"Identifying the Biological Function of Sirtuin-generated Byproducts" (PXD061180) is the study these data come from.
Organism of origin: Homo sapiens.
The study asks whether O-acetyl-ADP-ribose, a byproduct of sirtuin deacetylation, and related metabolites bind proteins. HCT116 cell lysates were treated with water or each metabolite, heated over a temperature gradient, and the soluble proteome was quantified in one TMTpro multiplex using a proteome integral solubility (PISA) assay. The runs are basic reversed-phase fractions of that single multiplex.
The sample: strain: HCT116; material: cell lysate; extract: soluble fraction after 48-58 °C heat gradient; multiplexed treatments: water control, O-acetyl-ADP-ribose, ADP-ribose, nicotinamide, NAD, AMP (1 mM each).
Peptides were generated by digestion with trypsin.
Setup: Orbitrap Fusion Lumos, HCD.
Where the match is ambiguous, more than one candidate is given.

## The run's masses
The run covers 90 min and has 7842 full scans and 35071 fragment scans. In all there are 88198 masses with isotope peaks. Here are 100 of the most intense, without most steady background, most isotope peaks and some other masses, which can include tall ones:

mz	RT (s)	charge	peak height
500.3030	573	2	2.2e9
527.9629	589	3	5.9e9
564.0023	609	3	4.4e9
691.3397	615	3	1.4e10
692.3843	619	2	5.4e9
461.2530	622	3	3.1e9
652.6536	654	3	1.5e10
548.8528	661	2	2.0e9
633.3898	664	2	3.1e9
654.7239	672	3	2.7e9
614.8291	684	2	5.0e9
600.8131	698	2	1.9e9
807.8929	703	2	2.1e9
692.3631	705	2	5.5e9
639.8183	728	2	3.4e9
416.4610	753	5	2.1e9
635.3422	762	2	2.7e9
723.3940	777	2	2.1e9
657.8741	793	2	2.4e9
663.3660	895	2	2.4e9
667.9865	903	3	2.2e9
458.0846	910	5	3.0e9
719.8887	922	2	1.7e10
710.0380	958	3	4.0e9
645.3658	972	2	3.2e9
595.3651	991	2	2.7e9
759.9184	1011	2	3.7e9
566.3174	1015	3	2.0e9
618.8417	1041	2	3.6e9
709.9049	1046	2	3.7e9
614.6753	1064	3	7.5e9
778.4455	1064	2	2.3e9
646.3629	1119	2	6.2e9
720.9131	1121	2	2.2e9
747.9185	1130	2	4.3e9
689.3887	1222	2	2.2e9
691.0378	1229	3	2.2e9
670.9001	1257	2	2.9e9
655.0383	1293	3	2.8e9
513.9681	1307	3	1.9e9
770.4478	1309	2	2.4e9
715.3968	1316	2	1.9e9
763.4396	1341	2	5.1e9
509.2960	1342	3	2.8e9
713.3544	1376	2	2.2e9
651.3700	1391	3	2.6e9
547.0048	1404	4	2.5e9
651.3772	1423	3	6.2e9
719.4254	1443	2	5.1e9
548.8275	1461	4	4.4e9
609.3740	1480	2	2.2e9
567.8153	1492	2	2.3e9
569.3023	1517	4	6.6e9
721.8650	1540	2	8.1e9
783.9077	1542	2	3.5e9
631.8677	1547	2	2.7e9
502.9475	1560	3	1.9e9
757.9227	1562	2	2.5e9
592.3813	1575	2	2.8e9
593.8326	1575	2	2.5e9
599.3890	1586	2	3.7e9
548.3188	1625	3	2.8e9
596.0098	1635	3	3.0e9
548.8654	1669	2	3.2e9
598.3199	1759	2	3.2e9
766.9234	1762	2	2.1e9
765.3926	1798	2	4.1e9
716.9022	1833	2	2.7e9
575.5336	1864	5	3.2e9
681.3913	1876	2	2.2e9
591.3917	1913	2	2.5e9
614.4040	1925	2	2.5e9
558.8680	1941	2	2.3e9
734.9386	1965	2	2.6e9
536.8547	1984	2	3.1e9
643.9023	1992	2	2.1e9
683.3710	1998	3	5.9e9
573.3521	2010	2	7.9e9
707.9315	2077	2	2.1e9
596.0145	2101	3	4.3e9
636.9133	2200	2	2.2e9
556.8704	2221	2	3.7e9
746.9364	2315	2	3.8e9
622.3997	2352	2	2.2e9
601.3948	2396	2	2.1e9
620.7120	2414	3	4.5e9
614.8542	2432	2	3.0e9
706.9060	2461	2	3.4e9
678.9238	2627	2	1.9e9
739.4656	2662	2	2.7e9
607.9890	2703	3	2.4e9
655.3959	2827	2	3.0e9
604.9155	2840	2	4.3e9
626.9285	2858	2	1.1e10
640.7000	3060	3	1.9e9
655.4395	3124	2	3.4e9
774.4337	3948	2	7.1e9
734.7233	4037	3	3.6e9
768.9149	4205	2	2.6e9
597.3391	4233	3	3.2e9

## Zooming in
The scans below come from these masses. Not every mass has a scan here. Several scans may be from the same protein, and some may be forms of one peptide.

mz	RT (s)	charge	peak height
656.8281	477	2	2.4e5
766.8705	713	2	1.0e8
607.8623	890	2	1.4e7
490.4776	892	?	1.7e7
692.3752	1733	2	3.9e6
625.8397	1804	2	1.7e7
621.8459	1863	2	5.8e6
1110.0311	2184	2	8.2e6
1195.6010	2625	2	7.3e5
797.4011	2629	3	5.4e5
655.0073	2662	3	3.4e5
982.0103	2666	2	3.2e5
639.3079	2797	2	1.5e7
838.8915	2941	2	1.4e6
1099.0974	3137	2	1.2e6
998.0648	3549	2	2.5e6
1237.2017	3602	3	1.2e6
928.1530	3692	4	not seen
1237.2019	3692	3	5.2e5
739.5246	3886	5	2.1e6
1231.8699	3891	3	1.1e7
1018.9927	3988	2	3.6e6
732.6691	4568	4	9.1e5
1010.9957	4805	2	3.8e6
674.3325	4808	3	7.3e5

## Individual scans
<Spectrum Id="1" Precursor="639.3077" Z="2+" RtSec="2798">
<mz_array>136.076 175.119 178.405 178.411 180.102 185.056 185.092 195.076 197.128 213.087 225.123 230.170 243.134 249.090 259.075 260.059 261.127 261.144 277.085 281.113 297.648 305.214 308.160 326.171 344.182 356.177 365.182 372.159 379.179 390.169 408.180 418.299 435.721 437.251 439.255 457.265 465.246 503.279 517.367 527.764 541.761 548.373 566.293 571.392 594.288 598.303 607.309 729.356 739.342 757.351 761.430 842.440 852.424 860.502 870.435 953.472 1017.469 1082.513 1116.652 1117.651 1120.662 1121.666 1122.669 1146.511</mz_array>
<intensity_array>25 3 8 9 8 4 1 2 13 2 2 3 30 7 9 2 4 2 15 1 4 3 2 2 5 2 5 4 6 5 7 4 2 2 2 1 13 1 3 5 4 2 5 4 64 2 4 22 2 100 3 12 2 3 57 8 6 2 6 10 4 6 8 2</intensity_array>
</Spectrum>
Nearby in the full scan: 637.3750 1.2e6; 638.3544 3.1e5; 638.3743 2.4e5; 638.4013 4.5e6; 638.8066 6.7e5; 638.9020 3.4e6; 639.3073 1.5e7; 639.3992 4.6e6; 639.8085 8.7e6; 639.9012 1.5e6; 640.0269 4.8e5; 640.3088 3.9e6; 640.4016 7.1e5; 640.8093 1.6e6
Fragment ions:
y2: 261.144
y3: 408.180
b1: 465.246
b2: 594.288
b3: 757.351
b4: 870.435
b5: 1017.469
b6: 1146.511
y2-H2O: 243.134
y3-CH4SO: 344.182
y3-H2O: 390.169
y4-CH4SO: 457.265
b3-H2O: 739.342
b4-H2O: 852.424
b5-CH4SO: 953.472
b6-CH4SO: 1082.513
a1: 437.251
a2: 566.293
a3: 729.356
a4: 842.440
prec-CH4SO(2+): 607.309
int M(ox)E-CO: 249.090
int M(ox)E-H2O: 259.075
int LM(ox): 261.127
int M(ox)E: 277.085
imm. Y: 136.076
intact tag: 305.214
Match: (tmtpro)-C(cam)EYLM(ox)EL - 0.99
Protein: Glucosidase 2 subunit beta (PRKCSH, P14314)

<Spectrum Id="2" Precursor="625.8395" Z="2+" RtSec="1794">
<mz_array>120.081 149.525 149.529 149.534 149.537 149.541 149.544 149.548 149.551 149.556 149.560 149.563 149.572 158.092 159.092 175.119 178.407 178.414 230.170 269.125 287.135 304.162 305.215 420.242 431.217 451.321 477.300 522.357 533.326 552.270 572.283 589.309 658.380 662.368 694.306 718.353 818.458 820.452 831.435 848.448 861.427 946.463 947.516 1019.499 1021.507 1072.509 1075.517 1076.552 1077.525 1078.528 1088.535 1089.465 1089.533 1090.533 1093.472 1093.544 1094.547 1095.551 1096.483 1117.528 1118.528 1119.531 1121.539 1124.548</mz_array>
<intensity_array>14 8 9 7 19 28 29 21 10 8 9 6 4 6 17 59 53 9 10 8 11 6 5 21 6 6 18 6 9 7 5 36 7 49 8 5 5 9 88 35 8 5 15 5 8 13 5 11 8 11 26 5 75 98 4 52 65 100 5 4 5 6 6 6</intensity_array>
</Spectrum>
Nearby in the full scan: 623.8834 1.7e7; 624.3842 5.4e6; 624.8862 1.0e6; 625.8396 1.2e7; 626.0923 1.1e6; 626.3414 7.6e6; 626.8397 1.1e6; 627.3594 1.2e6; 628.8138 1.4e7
Fragment ions:
y1: 175.119
y2: 304.162
y4: 589.309
y5: 718.353
y6: 831.435
b1: 420.242
b2: 533.326
b3: 662.368
b4: 848.448
b5: 947.516
b6: 1076.552
y1-NH3: 158.092
y2-NH3: 287.135
y4-NH3: 572.283
a4: 820.452
imm. W: 159.092
intact tag: 305.215
Match: (tmtpro)-DLEWVER - 0.99
Protein: Probable rRNA-processing protein EBP2 (EBNA1BP2, Q99848)

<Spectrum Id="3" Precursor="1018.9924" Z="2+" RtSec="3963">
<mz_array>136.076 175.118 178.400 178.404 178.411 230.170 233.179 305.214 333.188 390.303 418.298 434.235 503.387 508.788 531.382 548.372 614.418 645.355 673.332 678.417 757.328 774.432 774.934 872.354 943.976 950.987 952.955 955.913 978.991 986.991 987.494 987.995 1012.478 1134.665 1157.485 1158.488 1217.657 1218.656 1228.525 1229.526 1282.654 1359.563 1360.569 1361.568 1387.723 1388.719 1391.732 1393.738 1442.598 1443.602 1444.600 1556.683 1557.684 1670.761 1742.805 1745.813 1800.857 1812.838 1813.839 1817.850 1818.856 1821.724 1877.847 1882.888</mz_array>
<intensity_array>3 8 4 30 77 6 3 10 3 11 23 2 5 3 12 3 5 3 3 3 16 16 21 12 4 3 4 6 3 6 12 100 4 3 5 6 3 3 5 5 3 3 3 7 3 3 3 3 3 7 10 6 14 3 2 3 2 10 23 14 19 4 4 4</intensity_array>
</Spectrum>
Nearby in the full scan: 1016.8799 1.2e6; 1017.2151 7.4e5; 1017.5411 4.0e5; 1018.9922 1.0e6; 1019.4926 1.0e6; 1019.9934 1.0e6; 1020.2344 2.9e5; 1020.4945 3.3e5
Fragment ions:
y1: 175.118
y3: 333.188
y4: 434.235
y6: 757.328
y7: 872.354
y10: 1157.485
y11: 1228.525
y12: 1359.563
b1: 418.298
b2: 531.382
b3: 678.417
y13-CH4SO: 1442.598
b3-CH4SO: 614.418
a1: 390.303
a2: 503.387
prec-CH4SO(2+): 986.991
imm. Y: 136.076
intact tag: 305.214
prec-CH4SO(2+)+i: 987.494
y10+i: 1158.488
y11+i: 1229.526
y12+i: 1360.569
Match: (tmtpro)-LLM(ox)MAGIDDC(cam)YTSAR - 0.99
Protein: Small ribosomal subunit protein uS5 (RPS2, P15880)

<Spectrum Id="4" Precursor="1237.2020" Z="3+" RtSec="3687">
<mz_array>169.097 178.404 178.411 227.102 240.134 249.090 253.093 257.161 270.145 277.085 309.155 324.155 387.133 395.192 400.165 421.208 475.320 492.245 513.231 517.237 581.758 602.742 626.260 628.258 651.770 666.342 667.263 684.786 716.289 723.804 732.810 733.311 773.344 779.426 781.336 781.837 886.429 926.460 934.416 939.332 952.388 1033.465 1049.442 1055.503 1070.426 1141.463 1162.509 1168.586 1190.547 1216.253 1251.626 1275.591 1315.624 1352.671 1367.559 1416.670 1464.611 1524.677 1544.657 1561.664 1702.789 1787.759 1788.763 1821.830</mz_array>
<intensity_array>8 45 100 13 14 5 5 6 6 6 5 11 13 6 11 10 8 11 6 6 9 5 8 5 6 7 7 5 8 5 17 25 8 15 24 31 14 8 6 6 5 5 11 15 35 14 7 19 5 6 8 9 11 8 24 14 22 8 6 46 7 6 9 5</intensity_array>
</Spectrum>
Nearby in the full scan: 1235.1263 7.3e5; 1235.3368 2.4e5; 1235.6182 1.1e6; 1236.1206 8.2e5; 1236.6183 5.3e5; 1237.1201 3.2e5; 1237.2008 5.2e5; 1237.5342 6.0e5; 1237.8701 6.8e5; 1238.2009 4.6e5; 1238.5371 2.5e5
Fragment ions:
y4: 513.231
y5: 628.258
y9: 1070.426
y10: 1141.463
y12: 1367.559
y13: 1464.611
y13(2+): 732.810
y14: 1561.664
y14(2+): 781.336
y16: 1787.759
b5: 1033.465
b6: 1162.509
b7: 1275.591
y13-H2O(2+): 723.804
int PAA: 240.134
int TPA: 270.145
int PEP: 324.155
int C(cam)PE: 387.133
int PPEA: 395.192
int PAAC(cam): 400.165
int PEPP: 421.208
int PPPEA: 492.245
int PAAC(cam)PE: 626.260
y13(2+)+i: 733.311
y14(2+)+i: 781.837
y16+i: 1788.763
Match: (tmtpro)-C(cam)EYLM(diox)ELM(ox)TPAAC(cam)PEPPPEAPTEDDHDEL - 0.40; alternatively another sequence or form - 0.60
Protein: Glucosidase 2 subunit beta (PRKCSH, P14314), if the peptide is right

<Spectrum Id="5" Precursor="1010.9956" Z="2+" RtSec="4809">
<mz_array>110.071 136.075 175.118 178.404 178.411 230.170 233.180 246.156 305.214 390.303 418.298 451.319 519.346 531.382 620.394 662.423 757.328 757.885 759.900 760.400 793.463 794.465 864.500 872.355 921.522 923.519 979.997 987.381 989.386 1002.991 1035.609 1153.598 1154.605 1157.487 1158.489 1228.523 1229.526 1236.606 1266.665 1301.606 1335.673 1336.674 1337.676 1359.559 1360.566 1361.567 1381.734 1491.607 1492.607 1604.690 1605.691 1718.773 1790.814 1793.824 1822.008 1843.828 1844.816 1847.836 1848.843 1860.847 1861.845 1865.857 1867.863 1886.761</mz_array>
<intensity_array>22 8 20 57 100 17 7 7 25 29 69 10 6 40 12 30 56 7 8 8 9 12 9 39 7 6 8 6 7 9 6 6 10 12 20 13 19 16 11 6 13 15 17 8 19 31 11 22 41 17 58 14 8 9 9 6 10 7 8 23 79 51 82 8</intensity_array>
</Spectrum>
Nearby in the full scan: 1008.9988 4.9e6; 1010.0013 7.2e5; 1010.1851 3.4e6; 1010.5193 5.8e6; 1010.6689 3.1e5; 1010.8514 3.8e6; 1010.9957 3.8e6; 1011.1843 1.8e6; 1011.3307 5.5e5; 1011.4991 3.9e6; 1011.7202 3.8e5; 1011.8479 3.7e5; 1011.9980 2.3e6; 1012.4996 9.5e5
Relative to scan 3, this peptide measures about 15.99 Da lighter. The peaks in common include scan 3's b1, b2, y1, y6, y7, y10, y11 and y12. Shifted by that mass: scan 3's b3 to 662.423.
Fragment ions:
y1: 175.118
y2: 246.156
y6: 757.328
y7: 872.355
y8: 987.381
y10: 1157.487
y11: 1228.523
y12: 1359.559
b1: 418.298
b2: 531.382
b3: 662.423
b4: 793.463
b5: 864.500
b6: 921.522
a1: 390.303
imm. Y: 136.075
intact tag: 305.214
y11+i: 1229.526
Match: (tmtpro)-LLMMAGIDDC(cam)YTSAR - 0.99
Protein: Small ribosomal subunit protein uS5 (RPS2, P15880)

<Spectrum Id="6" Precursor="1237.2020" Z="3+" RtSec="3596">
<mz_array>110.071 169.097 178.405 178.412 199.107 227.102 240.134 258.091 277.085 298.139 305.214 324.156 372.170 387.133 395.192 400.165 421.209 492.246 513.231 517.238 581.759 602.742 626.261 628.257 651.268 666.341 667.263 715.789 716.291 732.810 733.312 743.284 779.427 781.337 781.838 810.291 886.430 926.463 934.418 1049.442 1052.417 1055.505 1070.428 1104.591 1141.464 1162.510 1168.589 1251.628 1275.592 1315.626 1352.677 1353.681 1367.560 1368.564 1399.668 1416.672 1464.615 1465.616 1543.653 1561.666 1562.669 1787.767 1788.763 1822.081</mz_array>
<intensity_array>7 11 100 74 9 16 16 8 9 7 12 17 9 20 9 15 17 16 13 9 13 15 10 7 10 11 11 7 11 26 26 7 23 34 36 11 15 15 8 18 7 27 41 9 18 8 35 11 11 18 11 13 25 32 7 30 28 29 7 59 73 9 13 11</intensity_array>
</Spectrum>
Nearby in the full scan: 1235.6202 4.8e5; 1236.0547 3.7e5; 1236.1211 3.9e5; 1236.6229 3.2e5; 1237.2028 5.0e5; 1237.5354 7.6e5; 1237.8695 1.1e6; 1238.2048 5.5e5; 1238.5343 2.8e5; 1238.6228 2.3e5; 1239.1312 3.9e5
Fragment ions:
y4: 513.231
y5: 628.257
y6: 743.284
y9: 1070.428
y10: 1141.464
y12: 1367.560
y13: 1464.615
y13(2+): 732.810
y14: 1561.666
y14(2+): 781.337
y16: 1787.767
b6: 1162.510
b7: 1275.592
y9-H2O: 1052.417
y14-H2O: 1543.653
int PAA: 240.134
int PEA: 298.139
int PEP: 324.156
int C(cam)PE: 387.133
int PPEA: 395.192
int PAAC(cam): 400.165
int PEPP: 421.209
int PPPEA: 492.246
int PAAC(cam)PE: 626.261
imm. H: 110.071
intact tag: 305.214
y13(2+)+i: 733.312
y14(2+)+i: 781.838
y12+i: 1368.564
y13+i: 1465.616
y14+i: 1562.669
y16+i: 1788.763
Match: (tmtpro)-C(cam)EYLM(diox)ELM(ox)TPAAC(cam)PEPPPEAPTEDDHDEL - 0.40; alternatively another sequence or form - 0.60
Protein: Glucosidase 2 subunit beta (PRKCSH, P14314), if the peptide is right

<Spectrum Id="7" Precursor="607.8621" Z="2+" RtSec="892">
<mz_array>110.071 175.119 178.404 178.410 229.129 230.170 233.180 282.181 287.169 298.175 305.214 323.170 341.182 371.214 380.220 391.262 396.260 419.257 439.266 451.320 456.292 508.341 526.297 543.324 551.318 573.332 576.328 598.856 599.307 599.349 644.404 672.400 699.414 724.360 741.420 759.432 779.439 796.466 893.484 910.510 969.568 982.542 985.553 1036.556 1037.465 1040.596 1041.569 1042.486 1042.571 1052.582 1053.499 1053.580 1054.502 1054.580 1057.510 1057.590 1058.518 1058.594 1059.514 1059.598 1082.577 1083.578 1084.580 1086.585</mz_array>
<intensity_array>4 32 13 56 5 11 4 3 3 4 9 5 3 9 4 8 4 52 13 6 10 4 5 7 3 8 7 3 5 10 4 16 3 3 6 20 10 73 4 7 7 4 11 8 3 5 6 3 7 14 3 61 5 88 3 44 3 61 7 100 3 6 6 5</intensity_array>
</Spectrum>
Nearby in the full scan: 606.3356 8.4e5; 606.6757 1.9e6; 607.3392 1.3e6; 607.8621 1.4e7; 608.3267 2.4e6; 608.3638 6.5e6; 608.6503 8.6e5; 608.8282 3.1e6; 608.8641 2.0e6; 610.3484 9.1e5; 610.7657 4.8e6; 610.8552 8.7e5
Fragment ions:
y1: 175.119
y4: 456.292
y5: 543.324
y7: 699.414
y8: 796.466
b1: 419.257
b3: 573.332
b4: 672.400
b5: 759.432
b7: 969.568
b8: 1040.596
y2-NH3: 229.129
y4-NH3: 439.266
y5-NH3: 526.297
y8-NH3: 779.439
b5-H2O: 741.420
a1: 391.262
a4: 644.404
prec-H2O(2+): 598.856
prec-NH3(2+): 599.349
int PLA: 282.181
int SPL: 298.175
int PGVS: 341.182
int PGVSPL: 551.318
intact tag: 305.214
Match: (tmtpro)-NPGVSPLAR - 0.99
Protein: TRPM8 channel-associated factor 1 (TCAF1, Q9Y4C2)

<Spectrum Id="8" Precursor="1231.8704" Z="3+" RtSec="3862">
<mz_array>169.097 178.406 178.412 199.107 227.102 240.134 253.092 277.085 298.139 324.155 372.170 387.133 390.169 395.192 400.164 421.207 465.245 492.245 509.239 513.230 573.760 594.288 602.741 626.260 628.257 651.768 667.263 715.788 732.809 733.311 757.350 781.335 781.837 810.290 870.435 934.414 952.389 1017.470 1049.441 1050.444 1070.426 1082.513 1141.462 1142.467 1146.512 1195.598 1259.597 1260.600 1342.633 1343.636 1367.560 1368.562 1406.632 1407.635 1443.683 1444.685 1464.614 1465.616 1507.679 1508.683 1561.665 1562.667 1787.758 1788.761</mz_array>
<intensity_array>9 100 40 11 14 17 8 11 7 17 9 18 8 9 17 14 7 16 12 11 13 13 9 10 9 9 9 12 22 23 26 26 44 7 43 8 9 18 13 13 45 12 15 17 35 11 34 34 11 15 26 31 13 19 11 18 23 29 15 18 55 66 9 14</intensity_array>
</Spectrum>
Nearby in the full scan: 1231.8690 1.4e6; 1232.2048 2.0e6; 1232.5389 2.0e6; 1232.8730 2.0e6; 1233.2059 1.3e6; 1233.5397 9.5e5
Against scan 1, this peptide measures about 2415.99 Da heavier. The peaks in common include scan 1's b1, b2, b3, b4, b5 and b6.
Fragment ions:
y4: 513.230
y5: 628.257
y9: 1070.426
y10: 1141.462
y12: 1367.560
y13: 1464.614
y13(2+): 732.809
y14: 1561.665
y14(2+): 781.335
y16: 1787.758
b1: 465.245
b2: 594.288
b3: 757.350
b4: 870.435
b5: 1017.470
b6: 1146.512
b7: 1259.597
b8: 1406.632
b9: 1507.679
b6-CH4SO: 1082.513
b7-CH4SO: 1195.598
b8-CH4SO: 1342.633
b9-CH4SO: 1443.683
int PAA: 240.134
int PEA: 298.139
int PEP: 324.155
int C(cam)PE: 387.133
int LM(ox)E: 390.169
int PPEA: 395.192
int PAAC(cam): 400.164
int PEPP: 421.207
int PPPEA: 492.245
int PAAC(cam)PE: 626.260
y13(2+)+i: 733.311
y14(2+)+i: 781.837
y10+i: 1142.467
b7+i: 1260.600
b8-CH4SO+i: 1343.636
y12+i: 1368.562
b8+i: 1407.635
b9-CH4SO+i: 1444.685
y13+i: 1465.616
b9+i: 1508.683
y14+i: 1562.667
y16+i: 1788.761
Match: (tmtpro)-C(cam)EYLM(ox)ELM(ox)TPAAC(cam)PEPPPEAPTEDDHDEL - 0.99
Protein: Glucosidase 2 subunit beta (PRKCSH, P14314)

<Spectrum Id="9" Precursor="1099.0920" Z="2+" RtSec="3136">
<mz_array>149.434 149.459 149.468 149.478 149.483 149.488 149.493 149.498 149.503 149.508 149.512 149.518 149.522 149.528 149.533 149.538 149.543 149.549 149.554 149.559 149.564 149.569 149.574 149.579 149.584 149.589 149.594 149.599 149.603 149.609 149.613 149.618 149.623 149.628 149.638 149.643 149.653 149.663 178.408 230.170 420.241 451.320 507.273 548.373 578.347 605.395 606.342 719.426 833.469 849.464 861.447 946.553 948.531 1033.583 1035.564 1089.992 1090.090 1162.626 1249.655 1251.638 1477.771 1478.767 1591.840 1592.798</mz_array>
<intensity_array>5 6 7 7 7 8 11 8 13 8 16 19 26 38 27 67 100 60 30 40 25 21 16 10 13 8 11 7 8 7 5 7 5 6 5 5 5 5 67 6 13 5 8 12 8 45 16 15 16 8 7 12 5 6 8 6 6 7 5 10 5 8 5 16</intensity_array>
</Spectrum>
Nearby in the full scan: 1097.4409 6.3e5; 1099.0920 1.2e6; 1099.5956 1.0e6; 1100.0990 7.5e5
Fragment ions:
y1: 451.320
y2: 548.373
y3: 605.395
y5: 849.464
y6: 948.531
y7: 1035.564
y9: 1251.638
y11: 1478.767
y12: 1591.840
b1: 420.241
b2: 507.273
b3: 606.342
b4: 719.426
b5: 833.469
b6: 946.553
b7: 1033.583
b8: 1162.626
b9: 1249.655
b11: 1477.771
b12: 1592.798
a3: 578.347
prec-H2O(2+): 1090.090
Match: (tmtpro)-DSVINLSESVEDGPK(tmtpro) - 0.99
Protein: Alpha-mannosidase 2 (MAN2A1, Q16706)

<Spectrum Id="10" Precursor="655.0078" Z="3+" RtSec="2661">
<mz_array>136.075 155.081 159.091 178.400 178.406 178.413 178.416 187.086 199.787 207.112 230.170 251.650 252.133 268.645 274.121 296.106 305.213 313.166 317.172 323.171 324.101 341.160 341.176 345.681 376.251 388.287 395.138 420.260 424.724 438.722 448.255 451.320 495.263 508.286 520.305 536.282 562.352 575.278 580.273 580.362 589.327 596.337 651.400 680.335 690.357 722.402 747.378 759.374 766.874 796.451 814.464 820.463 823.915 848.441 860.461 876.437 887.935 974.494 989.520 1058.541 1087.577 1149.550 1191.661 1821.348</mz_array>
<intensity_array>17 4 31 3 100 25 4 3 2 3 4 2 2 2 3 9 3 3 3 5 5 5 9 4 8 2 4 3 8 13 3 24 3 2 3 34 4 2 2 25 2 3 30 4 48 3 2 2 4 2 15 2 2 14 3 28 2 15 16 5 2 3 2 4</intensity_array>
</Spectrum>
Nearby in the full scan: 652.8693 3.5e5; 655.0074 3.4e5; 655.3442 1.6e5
Fragment ions:
y1: 451.320
y2: 580.362
y3: 651.400
y4: 814.464
y5: 974.494
y6: 1087.577
b1: 376.251
b2: 536.282
b4: 690.357
b5: 876.437
b6: 989.520
b7: 1149.550
y2-H2O: 562.352
y4-H2O: 796.451
a2: 508.286
a5: 848.441
int PG: 155.081
int IC(cam): 274.121
int C(cam)Y-CO: 296.106
int C(cam)Y: 324.101
int PGW: 341.160
int C(cam)YA: 395.138
imm. Y: 136.075
imm. W: 159.091
intact tag: 305.213
Match: (tmtpro)-AC(cam)PGWIC(cam)YAEK(tmtpro) - 0.99
Protein: Cytosolic iron-sulfur assembly component 3 (CIAO3, Q9H6Q4)

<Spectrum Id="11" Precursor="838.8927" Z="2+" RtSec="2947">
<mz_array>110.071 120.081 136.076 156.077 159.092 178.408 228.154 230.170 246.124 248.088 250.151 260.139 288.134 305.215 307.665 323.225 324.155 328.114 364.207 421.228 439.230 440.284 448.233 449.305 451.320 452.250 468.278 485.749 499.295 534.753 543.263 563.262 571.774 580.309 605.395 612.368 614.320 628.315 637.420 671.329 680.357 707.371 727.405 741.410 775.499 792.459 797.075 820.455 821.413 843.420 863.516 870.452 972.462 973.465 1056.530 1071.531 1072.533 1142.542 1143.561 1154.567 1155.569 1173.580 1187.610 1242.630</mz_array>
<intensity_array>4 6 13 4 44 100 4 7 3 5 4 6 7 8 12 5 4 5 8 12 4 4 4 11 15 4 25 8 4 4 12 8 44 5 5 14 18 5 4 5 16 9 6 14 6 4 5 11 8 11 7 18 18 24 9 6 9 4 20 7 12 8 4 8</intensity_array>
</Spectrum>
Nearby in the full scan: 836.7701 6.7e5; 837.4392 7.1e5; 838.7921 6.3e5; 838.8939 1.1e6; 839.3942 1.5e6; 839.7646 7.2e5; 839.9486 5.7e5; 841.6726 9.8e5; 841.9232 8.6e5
Fragment ions:
y2: 248.088
b1: 468.278
b3: 680.357
b4: 843.420
b5: 972.462
b6: 1071.531
b7-H2O: 1154.567
a1: 440.284
imm. Y: 136.076
imm. W: 159.092
intact tag: 305.215
Match: (tmtpro)-YPDYEVTWAND - 0.99
Protein: 14 kDa phosphohistidine phosphatase (PHPT1, Q9NRX4)

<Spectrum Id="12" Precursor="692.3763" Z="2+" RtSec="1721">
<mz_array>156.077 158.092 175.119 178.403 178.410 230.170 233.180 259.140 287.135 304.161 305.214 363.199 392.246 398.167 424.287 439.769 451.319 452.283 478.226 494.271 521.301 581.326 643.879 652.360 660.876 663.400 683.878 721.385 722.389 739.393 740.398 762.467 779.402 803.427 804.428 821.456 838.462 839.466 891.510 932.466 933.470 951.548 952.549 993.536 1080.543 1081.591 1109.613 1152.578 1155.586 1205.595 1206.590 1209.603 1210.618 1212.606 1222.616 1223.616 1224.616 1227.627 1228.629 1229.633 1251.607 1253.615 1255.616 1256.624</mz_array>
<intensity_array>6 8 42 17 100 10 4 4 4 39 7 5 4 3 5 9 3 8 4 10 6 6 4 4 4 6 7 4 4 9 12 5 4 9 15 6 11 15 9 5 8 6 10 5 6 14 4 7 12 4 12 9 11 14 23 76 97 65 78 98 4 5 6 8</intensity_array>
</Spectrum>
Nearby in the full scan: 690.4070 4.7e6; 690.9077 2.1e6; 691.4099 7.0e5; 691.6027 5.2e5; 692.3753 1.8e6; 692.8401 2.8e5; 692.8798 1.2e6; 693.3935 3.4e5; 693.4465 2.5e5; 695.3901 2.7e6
Fragment ions:
y1: 175.119
y2: 304.161
y7: 803.427
y8: 932.466
b1: 452.283
b2: 581.326
b3: 652.360
b4: 739.393
b5: 838.462
b6: 951.548
y1-NH3: 158.092
y2-NH3: 287.135
b4-H2O: 721.385
a1: 424.287
intact tag: 305.214
Match: (tmtpro)-FEASVIEER - 0.99
Protein: Sorting nexin-15 (SNX15, Q9NRS6)

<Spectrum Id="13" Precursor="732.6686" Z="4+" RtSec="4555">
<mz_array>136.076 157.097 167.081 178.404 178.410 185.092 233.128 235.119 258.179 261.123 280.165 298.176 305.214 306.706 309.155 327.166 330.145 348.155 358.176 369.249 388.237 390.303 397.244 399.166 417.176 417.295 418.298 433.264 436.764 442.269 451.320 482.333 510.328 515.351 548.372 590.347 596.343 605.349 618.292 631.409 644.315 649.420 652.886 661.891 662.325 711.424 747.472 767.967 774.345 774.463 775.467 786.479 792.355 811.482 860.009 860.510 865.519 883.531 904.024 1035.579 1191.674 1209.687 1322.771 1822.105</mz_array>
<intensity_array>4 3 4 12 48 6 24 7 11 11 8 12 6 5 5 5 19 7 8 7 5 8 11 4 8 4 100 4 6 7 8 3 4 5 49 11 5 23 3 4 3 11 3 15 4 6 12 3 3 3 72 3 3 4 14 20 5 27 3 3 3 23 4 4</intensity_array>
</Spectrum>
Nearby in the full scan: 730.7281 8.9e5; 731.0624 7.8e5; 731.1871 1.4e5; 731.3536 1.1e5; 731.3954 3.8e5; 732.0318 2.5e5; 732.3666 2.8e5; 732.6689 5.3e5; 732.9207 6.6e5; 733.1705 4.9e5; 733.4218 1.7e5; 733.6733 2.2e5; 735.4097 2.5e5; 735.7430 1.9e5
Fragment ions:
y1: 451.320
y2: 548.372
y3: 649.420
y4: 786.479
y5: 883.531
y5(2+): 442.269
y8: 1209.687
y8(2+): 605.349
y9: 1322.771
y9(2+): 661.891
y10(2+): 711.424
y11(2+): 767.967
y12(2+): 811.482
y13(2+): 860.009
b1: 418.298
b2: 515.351
b4: 775.467
b6: 1035.579
y3-H2O: 631.409
y5-H2O: 865.519
y5-H2O(2+): 433.264
y8-H2O: 1191.674
y8-H2O(2+): 596.343
y9-H2O(2+): 652.886
a1: 390.303
a4: 747.472
int SP-CO: 157.097
int SP-H2O: 167.081
int SP: 185.092
int PY-CO: 233.128
int PH: 235.119
int PY: 261.123
int PSL-H2O: 280.165
int PSL: 298.176
int PTQ-H2O: 309.155
int PTQ: 327.166
int PYS-H2O: 330.145
int PYS: 348.155
int PPY: 358.176
int PSLV: 397.244
int PSLVL: 510.328
int PPYPY: 618.292
int PTQPHT: 662.325
imm. Y: 136.076
intact tag: 305.214
y13(2+)+i: 860.510
Match: (tmtpro)-LPPYPYSSPSLVLPTQPHTPK(tmtpro) - 0.99
Protein: CREB-regulated transcription coactivator 2 (CRTC2, Q53ET0)

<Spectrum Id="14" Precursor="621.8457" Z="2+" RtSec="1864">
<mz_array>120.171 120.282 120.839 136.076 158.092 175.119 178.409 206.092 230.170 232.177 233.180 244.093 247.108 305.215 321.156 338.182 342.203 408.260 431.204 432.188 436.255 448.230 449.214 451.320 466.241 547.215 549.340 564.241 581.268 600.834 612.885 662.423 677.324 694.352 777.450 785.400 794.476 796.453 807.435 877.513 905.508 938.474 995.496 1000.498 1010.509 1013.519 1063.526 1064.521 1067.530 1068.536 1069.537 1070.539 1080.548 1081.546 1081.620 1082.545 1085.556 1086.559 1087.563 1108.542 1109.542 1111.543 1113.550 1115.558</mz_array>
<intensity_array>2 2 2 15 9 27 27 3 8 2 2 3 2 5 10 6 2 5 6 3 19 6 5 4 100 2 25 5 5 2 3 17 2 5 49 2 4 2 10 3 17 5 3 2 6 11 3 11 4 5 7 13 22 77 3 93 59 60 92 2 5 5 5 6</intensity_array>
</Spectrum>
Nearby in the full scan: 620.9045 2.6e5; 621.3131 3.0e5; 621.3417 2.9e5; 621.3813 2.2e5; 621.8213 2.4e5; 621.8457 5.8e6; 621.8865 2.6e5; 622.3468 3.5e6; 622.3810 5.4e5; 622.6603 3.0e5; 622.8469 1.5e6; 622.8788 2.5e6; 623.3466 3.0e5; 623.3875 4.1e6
Fragment ions:
y1: 175.119
y2: 338.182
y3: 466.241
y4: 581.268
y5: 694.352
y6: 807.435
b1: 436.255
b2: 549.340
b3: 662.423
b4: 777.450
b5: 905.508
y1-NH3: 158.092
y2-NH3: 321.156
y3-H2O: 448.230
y3-NH3: 449.214
y4-NH3: 564.241
y5-NH3: 677.324
a1: 408.260
a5: 877.513
int LLD: 342.203
imm. Y: 136.076
intact tag: 305.215
Match: (tmtpro)-MLLDQYR - 0.99
Protein: Alpha-mannosidase 2 (MAN2A1, Q16706)

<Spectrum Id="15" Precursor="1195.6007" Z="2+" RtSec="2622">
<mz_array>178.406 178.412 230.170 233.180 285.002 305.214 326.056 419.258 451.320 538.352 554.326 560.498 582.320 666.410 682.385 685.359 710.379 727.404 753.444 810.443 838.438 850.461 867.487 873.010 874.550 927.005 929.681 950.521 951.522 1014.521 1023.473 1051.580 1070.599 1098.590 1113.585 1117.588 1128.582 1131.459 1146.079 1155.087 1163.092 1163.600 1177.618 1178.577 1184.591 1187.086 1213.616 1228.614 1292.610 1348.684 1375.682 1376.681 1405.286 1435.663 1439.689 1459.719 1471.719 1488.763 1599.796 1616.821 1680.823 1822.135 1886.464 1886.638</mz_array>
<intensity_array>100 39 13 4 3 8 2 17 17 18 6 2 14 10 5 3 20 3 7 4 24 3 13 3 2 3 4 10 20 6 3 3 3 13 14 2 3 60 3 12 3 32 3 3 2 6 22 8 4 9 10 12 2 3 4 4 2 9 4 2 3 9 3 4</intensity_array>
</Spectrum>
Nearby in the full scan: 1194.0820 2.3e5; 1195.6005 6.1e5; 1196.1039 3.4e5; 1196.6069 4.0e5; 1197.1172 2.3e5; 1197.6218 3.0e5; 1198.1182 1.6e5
Fragment ions:
y1: 451.320
y2: 538.352
y3: 666.410
y4: 753.444
y5: 867.487
y6: 1014.521
y8: 1292.610
y9: 1439.689
y11: 1680.823
b1: 419.258
b2: 582.320
b3: 710.379
b4: 838.438
b5: 951.522
b6: 1098.590
b7: 1213.616
b8: 1376.681
y5-NH3: 850.461
y6-CH4SO: 950.521
y7-CH4SO: 1113.585
y8-CH4SO: 1228.614
y9-CH4SO: 1375.682
y10-CH4SO: 1488.763
y11-CH4SO: 1616.821
b9-CH4SO: 1459.719
a2: 554.326
a3: 682.385
a4: 810.443
a6: 1070.599
a8: 1348.684
prec-CH4SO(2+): 1163.600
prec-NH3(2+): 1187.086
intact tag: 305.214
Match: (tmtpro)-NYQQLFDYM(ox)NSQSK(tmtpro) - 0.99
Protein: Alpha-mannosidase 2 (MAN2A1, Q16706)

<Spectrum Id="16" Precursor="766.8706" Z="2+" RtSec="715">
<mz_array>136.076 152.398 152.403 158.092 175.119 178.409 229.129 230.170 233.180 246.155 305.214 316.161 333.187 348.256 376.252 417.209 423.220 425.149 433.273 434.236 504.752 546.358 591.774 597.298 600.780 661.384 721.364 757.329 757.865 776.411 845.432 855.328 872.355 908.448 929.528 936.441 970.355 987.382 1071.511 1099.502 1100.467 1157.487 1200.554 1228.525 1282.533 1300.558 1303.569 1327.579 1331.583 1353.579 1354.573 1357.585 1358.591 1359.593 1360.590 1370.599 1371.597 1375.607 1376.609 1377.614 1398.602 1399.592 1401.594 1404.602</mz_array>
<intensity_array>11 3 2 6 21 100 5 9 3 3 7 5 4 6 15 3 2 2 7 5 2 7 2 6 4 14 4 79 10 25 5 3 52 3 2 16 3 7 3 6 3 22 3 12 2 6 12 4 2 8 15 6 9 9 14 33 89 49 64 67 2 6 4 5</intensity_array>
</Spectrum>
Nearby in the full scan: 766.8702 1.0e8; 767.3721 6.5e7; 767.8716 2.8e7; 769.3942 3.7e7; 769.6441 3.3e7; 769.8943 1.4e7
Compared with scan 5, this peptide measures about 488.25 Da lighter. The peaks in common include scan 5's y1, y2, y6, y7, y8 and y10. Moved by the same mass: that scan's b5 to 376.252 (b1 here), b6 to 433.273 (b2 here).
Fragment ions:
y1: 175.119
y2: 246.155
y3: 333.187
y4: 434.236
y5: 597.298
y6: 757.329
y7: 872.355
y8: 987.382
y9: 1100.467
y10: 1157.487
b1: 376.252
b2: 433.273
b3: 546.358
b4: 661.384
b5: 776.411
b6: 936.441
b7: 1099.502
b8: 1200.554
y1-NH3: 158.092
y2-NH3: 229.129
y3-NH3: 316.161
y4-NH3: 417.209
y7-NH3: 855.328
y8-NH3: 970.355
a1: 348.256
a6: 908.448
a7: 1071.511
prec-H2O(2+): 757.865
int C(cam)YT: 425.149
imm. Y: 136.076
intact tag: 305.214
Match: (tmtpro)-AGIDDC(cam)YTSAR - 0.99
Protein: Small ribosomal subunit protein uS5 (RPS2, P15880)

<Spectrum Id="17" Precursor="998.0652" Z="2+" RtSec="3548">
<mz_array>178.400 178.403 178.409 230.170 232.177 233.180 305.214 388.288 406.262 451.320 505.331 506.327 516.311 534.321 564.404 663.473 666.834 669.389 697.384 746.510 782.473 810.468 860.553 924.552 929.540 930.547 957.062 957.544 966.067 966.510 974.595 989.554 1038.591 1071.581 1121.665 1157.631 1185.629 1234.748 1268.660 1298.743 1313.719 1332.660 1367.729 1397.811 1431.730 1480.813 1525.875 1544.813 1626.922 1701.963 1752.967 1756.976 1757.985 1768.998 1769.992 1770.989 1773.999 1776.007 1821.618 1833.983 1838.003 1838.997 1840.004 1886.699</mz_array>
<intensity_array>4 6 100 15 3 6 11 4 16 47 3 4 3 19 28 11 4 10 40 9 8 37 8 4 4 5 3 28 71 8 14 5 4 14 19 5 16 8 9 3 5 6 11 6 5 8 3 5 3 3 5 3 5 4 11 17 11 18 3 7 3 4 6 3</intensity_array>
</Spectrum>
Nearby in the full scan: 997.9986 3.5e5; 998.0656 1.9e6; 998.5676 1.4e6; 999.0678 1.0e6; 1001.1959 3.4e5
Fragment ions:
y1: 451.320
y2: 564.404
y3: 663.473
y5: 924.552
y6: 1038.591
y8: 1298.743
b1: 406.262
b2: 534.321
b3: 697.384
b4: 810.468
b5: 957.544
b6: 1071.581
b7: 1185.629
b8: 1332.660
b9: 1431.730
b10: 1544.813
y4-CH4SO: 746.510
y5-CH4SO: 860.553
y6-CH4SO: 974.595
y7-CH4SO: 1121.665
y8-CH4SO: 1234.748
y9-CH4SO: 1397.811
y10-CH4SO: 1525.875
b2-H2O: 516.311
b8-CH4SO: 1268.660
b9-CH4SO: 1367.729
b10-CH4SO: 1480.813
a2: 506.327
a3: 669.389
a4: 782.473
a5: 929.540
a7: 1157.631
prec-CH4SO(2+): 966.067
prec-NH3(2+): 989.554
intact tag: 305.214
Match: (tmtpro)-TQYIFNNM(ox)VLK(tmtpro) - 0.99
Protein: Alpha-mannosidase 2 (MAN2A1, Q16706)

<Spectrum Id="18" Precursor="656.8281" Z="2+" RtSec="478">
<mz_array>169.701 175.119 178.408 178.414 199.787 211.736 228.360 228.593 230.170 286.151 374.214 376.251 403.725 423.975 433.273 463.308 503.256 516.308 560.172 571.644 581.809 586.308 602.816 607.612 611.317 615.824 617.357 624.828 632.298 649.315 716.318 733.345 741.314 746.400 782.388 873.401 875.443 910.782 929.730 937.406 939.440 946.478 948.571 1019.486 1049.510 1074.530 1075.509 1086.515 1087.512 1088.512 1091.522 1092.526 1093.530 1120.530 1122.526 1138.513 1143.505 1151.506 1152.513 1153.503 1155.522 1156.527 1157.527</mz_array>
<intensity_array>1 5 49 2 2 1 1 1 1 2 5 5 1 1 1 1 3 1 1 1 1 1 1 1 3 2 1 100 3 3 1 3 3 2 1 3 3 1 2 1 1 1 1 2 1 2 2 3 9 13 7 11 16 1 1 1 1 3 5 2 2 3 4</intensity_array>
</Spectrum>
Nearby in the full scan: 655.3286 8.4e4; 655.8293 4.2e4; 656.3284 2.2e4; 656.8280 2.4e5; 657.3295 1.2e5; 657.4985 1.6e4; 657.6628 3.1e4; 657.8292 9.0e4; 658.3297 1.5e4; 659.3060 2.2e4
Fragment ions:
y1: 175.119
y3: 374.214
y4: 503.256
y5: 632.298
y6: 733.345
y8: 937.406
b1: 376.251
b2: 433.273
b6: 939.440
y2-NH3: 286.151
y6-NH3: 716.318
y8-CH4SO: 873.401
b3-CH4SO: 516.308
b4-CH4SO: 617.357
b5-CH4SO: 746.400
b6-CH4SO: 875.443
b7-CH4SO: 946.478
b8-CH4SO: 1074.530
b8-H2O: 1120.530
prec-CH4SO(2+): 624.828
Match: (tmtpro)-AGM(ox)TEEAQR - 0.90
Protein: Nuclear pore complex protein Nup107 (NUP107, P57740)

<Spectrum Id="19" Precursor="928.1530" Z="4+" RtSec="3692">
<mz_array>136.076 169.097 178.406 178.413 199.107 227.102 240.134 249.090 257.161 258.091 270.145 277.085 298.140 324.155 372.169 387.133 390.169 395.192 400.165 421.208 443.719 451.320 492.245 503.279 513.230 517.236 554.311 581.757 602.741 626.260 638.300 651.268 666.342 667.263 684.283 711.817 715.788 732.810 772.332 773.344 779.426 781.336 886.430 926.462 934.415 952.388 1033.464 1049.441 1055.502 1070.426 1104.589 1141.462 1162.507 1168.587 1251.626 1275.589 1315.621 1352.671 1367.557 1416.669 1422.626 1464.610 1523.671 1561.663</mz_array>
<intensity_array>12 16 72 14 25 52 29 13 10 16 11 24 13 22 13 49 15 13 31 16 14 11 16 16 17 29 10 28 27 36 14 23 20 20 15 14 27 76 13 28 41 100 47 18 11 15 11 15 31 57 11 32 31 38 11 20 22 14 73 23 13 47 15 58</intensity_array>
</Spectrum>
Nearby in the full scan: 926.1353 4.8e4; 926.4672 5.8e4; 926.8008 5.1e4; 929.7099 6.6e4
Fragment ions:
y4: 513.230
y9: 1070.426
y10: 1141.462
y12: 1367.557
y12(2+): 684.283
y13: 1464.610
y13(2+): 732.810
y14: 1561.663
y14(2+): 781.336
b5: 1033.464
b6: 1162.507
b7: 1275.589
b8: 1422.626
b9: 1523.671
y14-H2O(2+): 772.332
int PAA: 240.134
int TPA: 270.145
int PEA: 298.140
int PEP: 324.155
int C(cam)PE: 387.133
int ELM(ox): 390.169
int PPEA: 395.192
int PAAC(cam): 400.165
int PEPP: 421.208
int PPPEA: 492.245
int PAAC(cam)PE: 626.260
imm. Y: 136.076
Match: (tmtpro)-C(cam)EYLM(diox)ELM(ox)TPAAC(cam)PEPPPEAPTEDDHDEL - 0.40; alternatively another sequence or form - 0.60
Protein: Glucosidase 2 subunit beta (PRKCSH, P14314), if the peptide is right

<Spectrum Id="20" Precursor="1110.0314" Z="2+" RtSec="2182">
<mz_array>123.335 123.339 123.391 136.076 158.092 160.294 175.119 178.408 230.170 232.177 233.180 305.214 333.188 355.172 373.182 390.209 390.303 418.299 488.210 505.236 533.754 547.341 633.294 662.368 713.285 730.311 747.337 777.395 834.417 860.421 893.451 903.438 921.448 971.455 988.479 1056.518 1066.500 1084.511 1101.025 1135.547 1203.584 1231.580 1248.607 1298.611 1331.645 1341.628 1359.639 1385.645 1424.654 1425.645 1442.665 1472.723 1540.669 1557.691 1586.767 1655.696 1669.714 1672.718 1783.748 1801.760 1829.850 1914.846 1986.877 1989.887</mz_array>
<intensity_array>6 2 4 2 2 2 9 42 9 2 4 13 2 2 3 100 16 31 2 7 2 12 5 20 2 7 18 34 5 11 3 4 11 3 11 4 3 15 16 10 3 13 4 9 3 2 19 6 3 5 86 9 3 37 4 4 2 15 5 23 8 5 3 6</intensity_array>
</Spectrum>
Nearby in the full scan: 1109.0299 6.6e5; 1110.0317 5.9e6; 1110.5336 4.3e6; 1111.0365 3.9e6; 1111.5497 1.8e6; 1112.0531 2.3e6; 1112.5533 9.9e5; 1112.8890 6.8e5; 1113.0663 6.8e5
Fragment ions:
y1: 175.119
y3: 333.188
y4: 390.209
y5: 505.236
y6: 633.294
y7: 747.337
y8: 860.421
y9: 988.479
y10: 1135.547
y11: 1298.611
y12: 1385.645
y13: 1442.665
y14: 1557.691
y15: 1672.718
y16: 1801.760
b1: 418.299
b2: 547.341
b3: 662.368
b4: 777.395
b5: 834.417
b6: 921.448
b7: 1084.511
b8: 1231.580
b9: 1359.639
b10: 1472.723
b11: 1586.767
b13: 1829.850
y1-NH3: 158.092
y4-NH3: 373.182
y5-NH3: 488.210
y7-NH3: 730.311
y9-NH3: 971.455
y13-H2O: 1424.654
y13-NH3: 1425.645
y14-NH3: 1540.669
y15-NH3: 1655.696
y16-H2O: 1783.748
b6-H2O: 903.438
b7-H2O: 1066.500
b9-H2O: 1341.628
a1: 390.303
a6: 893.451
a7: 1056.518
a8: 1203.584
a9: 1331.645
prec-H2O(2+): 1101.025
imm. Y: 136.076
intact tag: 305.214
Match: (tmtpro)-IEDDGSYFQINQDGGTR - 0.99
Protein: Cytosolic iron-sulfur assembly component 3 (CIAO3, Q9H6Q4)

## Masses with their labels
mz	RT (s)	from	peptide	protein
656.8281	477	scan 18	(tmtpro)-AGM(ox)TEEAQR	NUP107
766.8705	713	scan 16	(tmtpro)-AGIDDC(cam)YTSAR	RPS2
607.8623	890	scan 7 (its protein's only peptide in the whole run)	(tmtpro)-NPGVSPLAR	TCAF1 (rests on one peptide)
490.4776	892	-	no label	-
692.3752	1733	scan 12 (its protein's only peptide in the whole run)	(tmtpro)-FEASVIEER	SNX15 (rests on one peptide)
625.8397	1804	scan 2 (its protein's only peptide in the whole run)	(tmtpro)-DLEWVER	EBNA1BP2 (rests on one peptide)
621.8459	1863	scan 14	(tmtpro)-MLLDQYR	MAN2A1
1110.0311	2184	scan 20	(tmtpro)-IEDDGSYFQINQDGGTR	CIAO3
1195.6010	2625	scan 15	(tmtpro)-NYQQLFDYM(ox)NSQSK(tmtpro)	MAN2A1
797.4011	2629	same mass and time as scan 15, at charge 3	(tmtpro)-NYQQLFDYM(ox)NSQSK(tmtpro)	MAN2A1
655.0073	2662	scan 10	(tmtpro)-AC(cam)PGWIC(cam)YAEK(tmtpro)	CIAO3
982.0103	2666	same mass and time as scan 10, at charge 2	(tmtpro)-AC(cam)PGWIC(cam)YAEK(tmtpro)	CIAO3
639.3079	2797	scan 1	(tmtpro)-C(cam)EYLM(ox)EL	PRKCSH
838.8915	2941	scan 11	(tmtpro)-YPDYEVTWAND	PHPT1
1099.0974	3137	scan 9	(tmtpro)-DSVINLSESVEDGPK(tmtpro)	MAN2A1
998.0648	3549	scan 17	(tmtpro)-TQYIFNNM(ox)VLK(tmtpro)	MAN2A1
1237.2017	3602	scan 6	(tmtpro)-C(cam)EYLM(diox)ELM(ox)TPAAC(cam)PEPPPEAPTEDDHDEL (only a guess)	PRKCSH, if the peptide is right
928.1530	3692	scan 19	(tmtpro)-C(cam)EYLM(diox)ELM(ox)TPAAC(cam)PEPPPEAPTEDDHDEL (only a guess)	PRKCSH, if the peptide is right
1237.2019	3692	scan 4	(tmtpro)-C(cam)EYLM(diox)ELM(ox)TPAAC(cam)PEPPPEAPTEDDHDEL (only a guess)	PRKCSH, if the peptide is right
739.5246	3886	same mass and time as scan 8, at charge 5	(tmtpro)-C(cam)EYLM(ox)ELM(ox)TPAAC(cam)PEPPPEAPTEDDHDEL	PRKCSH
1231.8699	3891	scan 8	(tmtpro)-C(cam)EYLM(ox)ELM(ox)TPAAC(cam)PEPPPEAPTEDDHDEL	PRKCSH
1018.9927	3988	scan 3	(tmtpro)-LLM(ox)MAGIDDC(cam)YTSAR	RPS2
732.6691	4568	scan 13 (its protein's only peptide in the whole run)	(tmtpro)-LPPYPYSSPSLVLPTQPHTPK(tmtpro)	CRTC2 (rests on one peptide)
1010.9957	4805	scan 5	(tmtpro)-LLMMAGIDDC(cam)YTSAR	RPS2
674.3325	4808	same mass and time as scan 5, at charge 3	(tmtpro)-LLMMAGIDDC(cam)YTSAR	RPS2

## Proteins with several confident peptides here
- Scans 1 and 8: 2 peptides of Glucosidase 2 subunit beta (PRKCSH, P14314). These scans cover residues 500-528 of its 528 residues. Scans 4, 6 and 19 may belong here too.
- Scans 3, 5 and 16: 2 peptides of Small ribosomal subunit protein uS5 (RPS2, P15880). These scans cover residues 213-227 of its 293 residues.
- Scans 9, 14, 15 and 17: 4 peptides of Alpha-mannosidase 2 (MAN2A1, Q16706). These scans cover residues 74-88, 192-202, 402-408 and 441-454 of its 1144 residues.
- Scans 10 and 20: 2 peptides of Cytosolic iron-sulfur assembly component 3 (CIAO3, Q9H6Q4). These scans cover residues 43-59 and 189-199 of its 476 residues.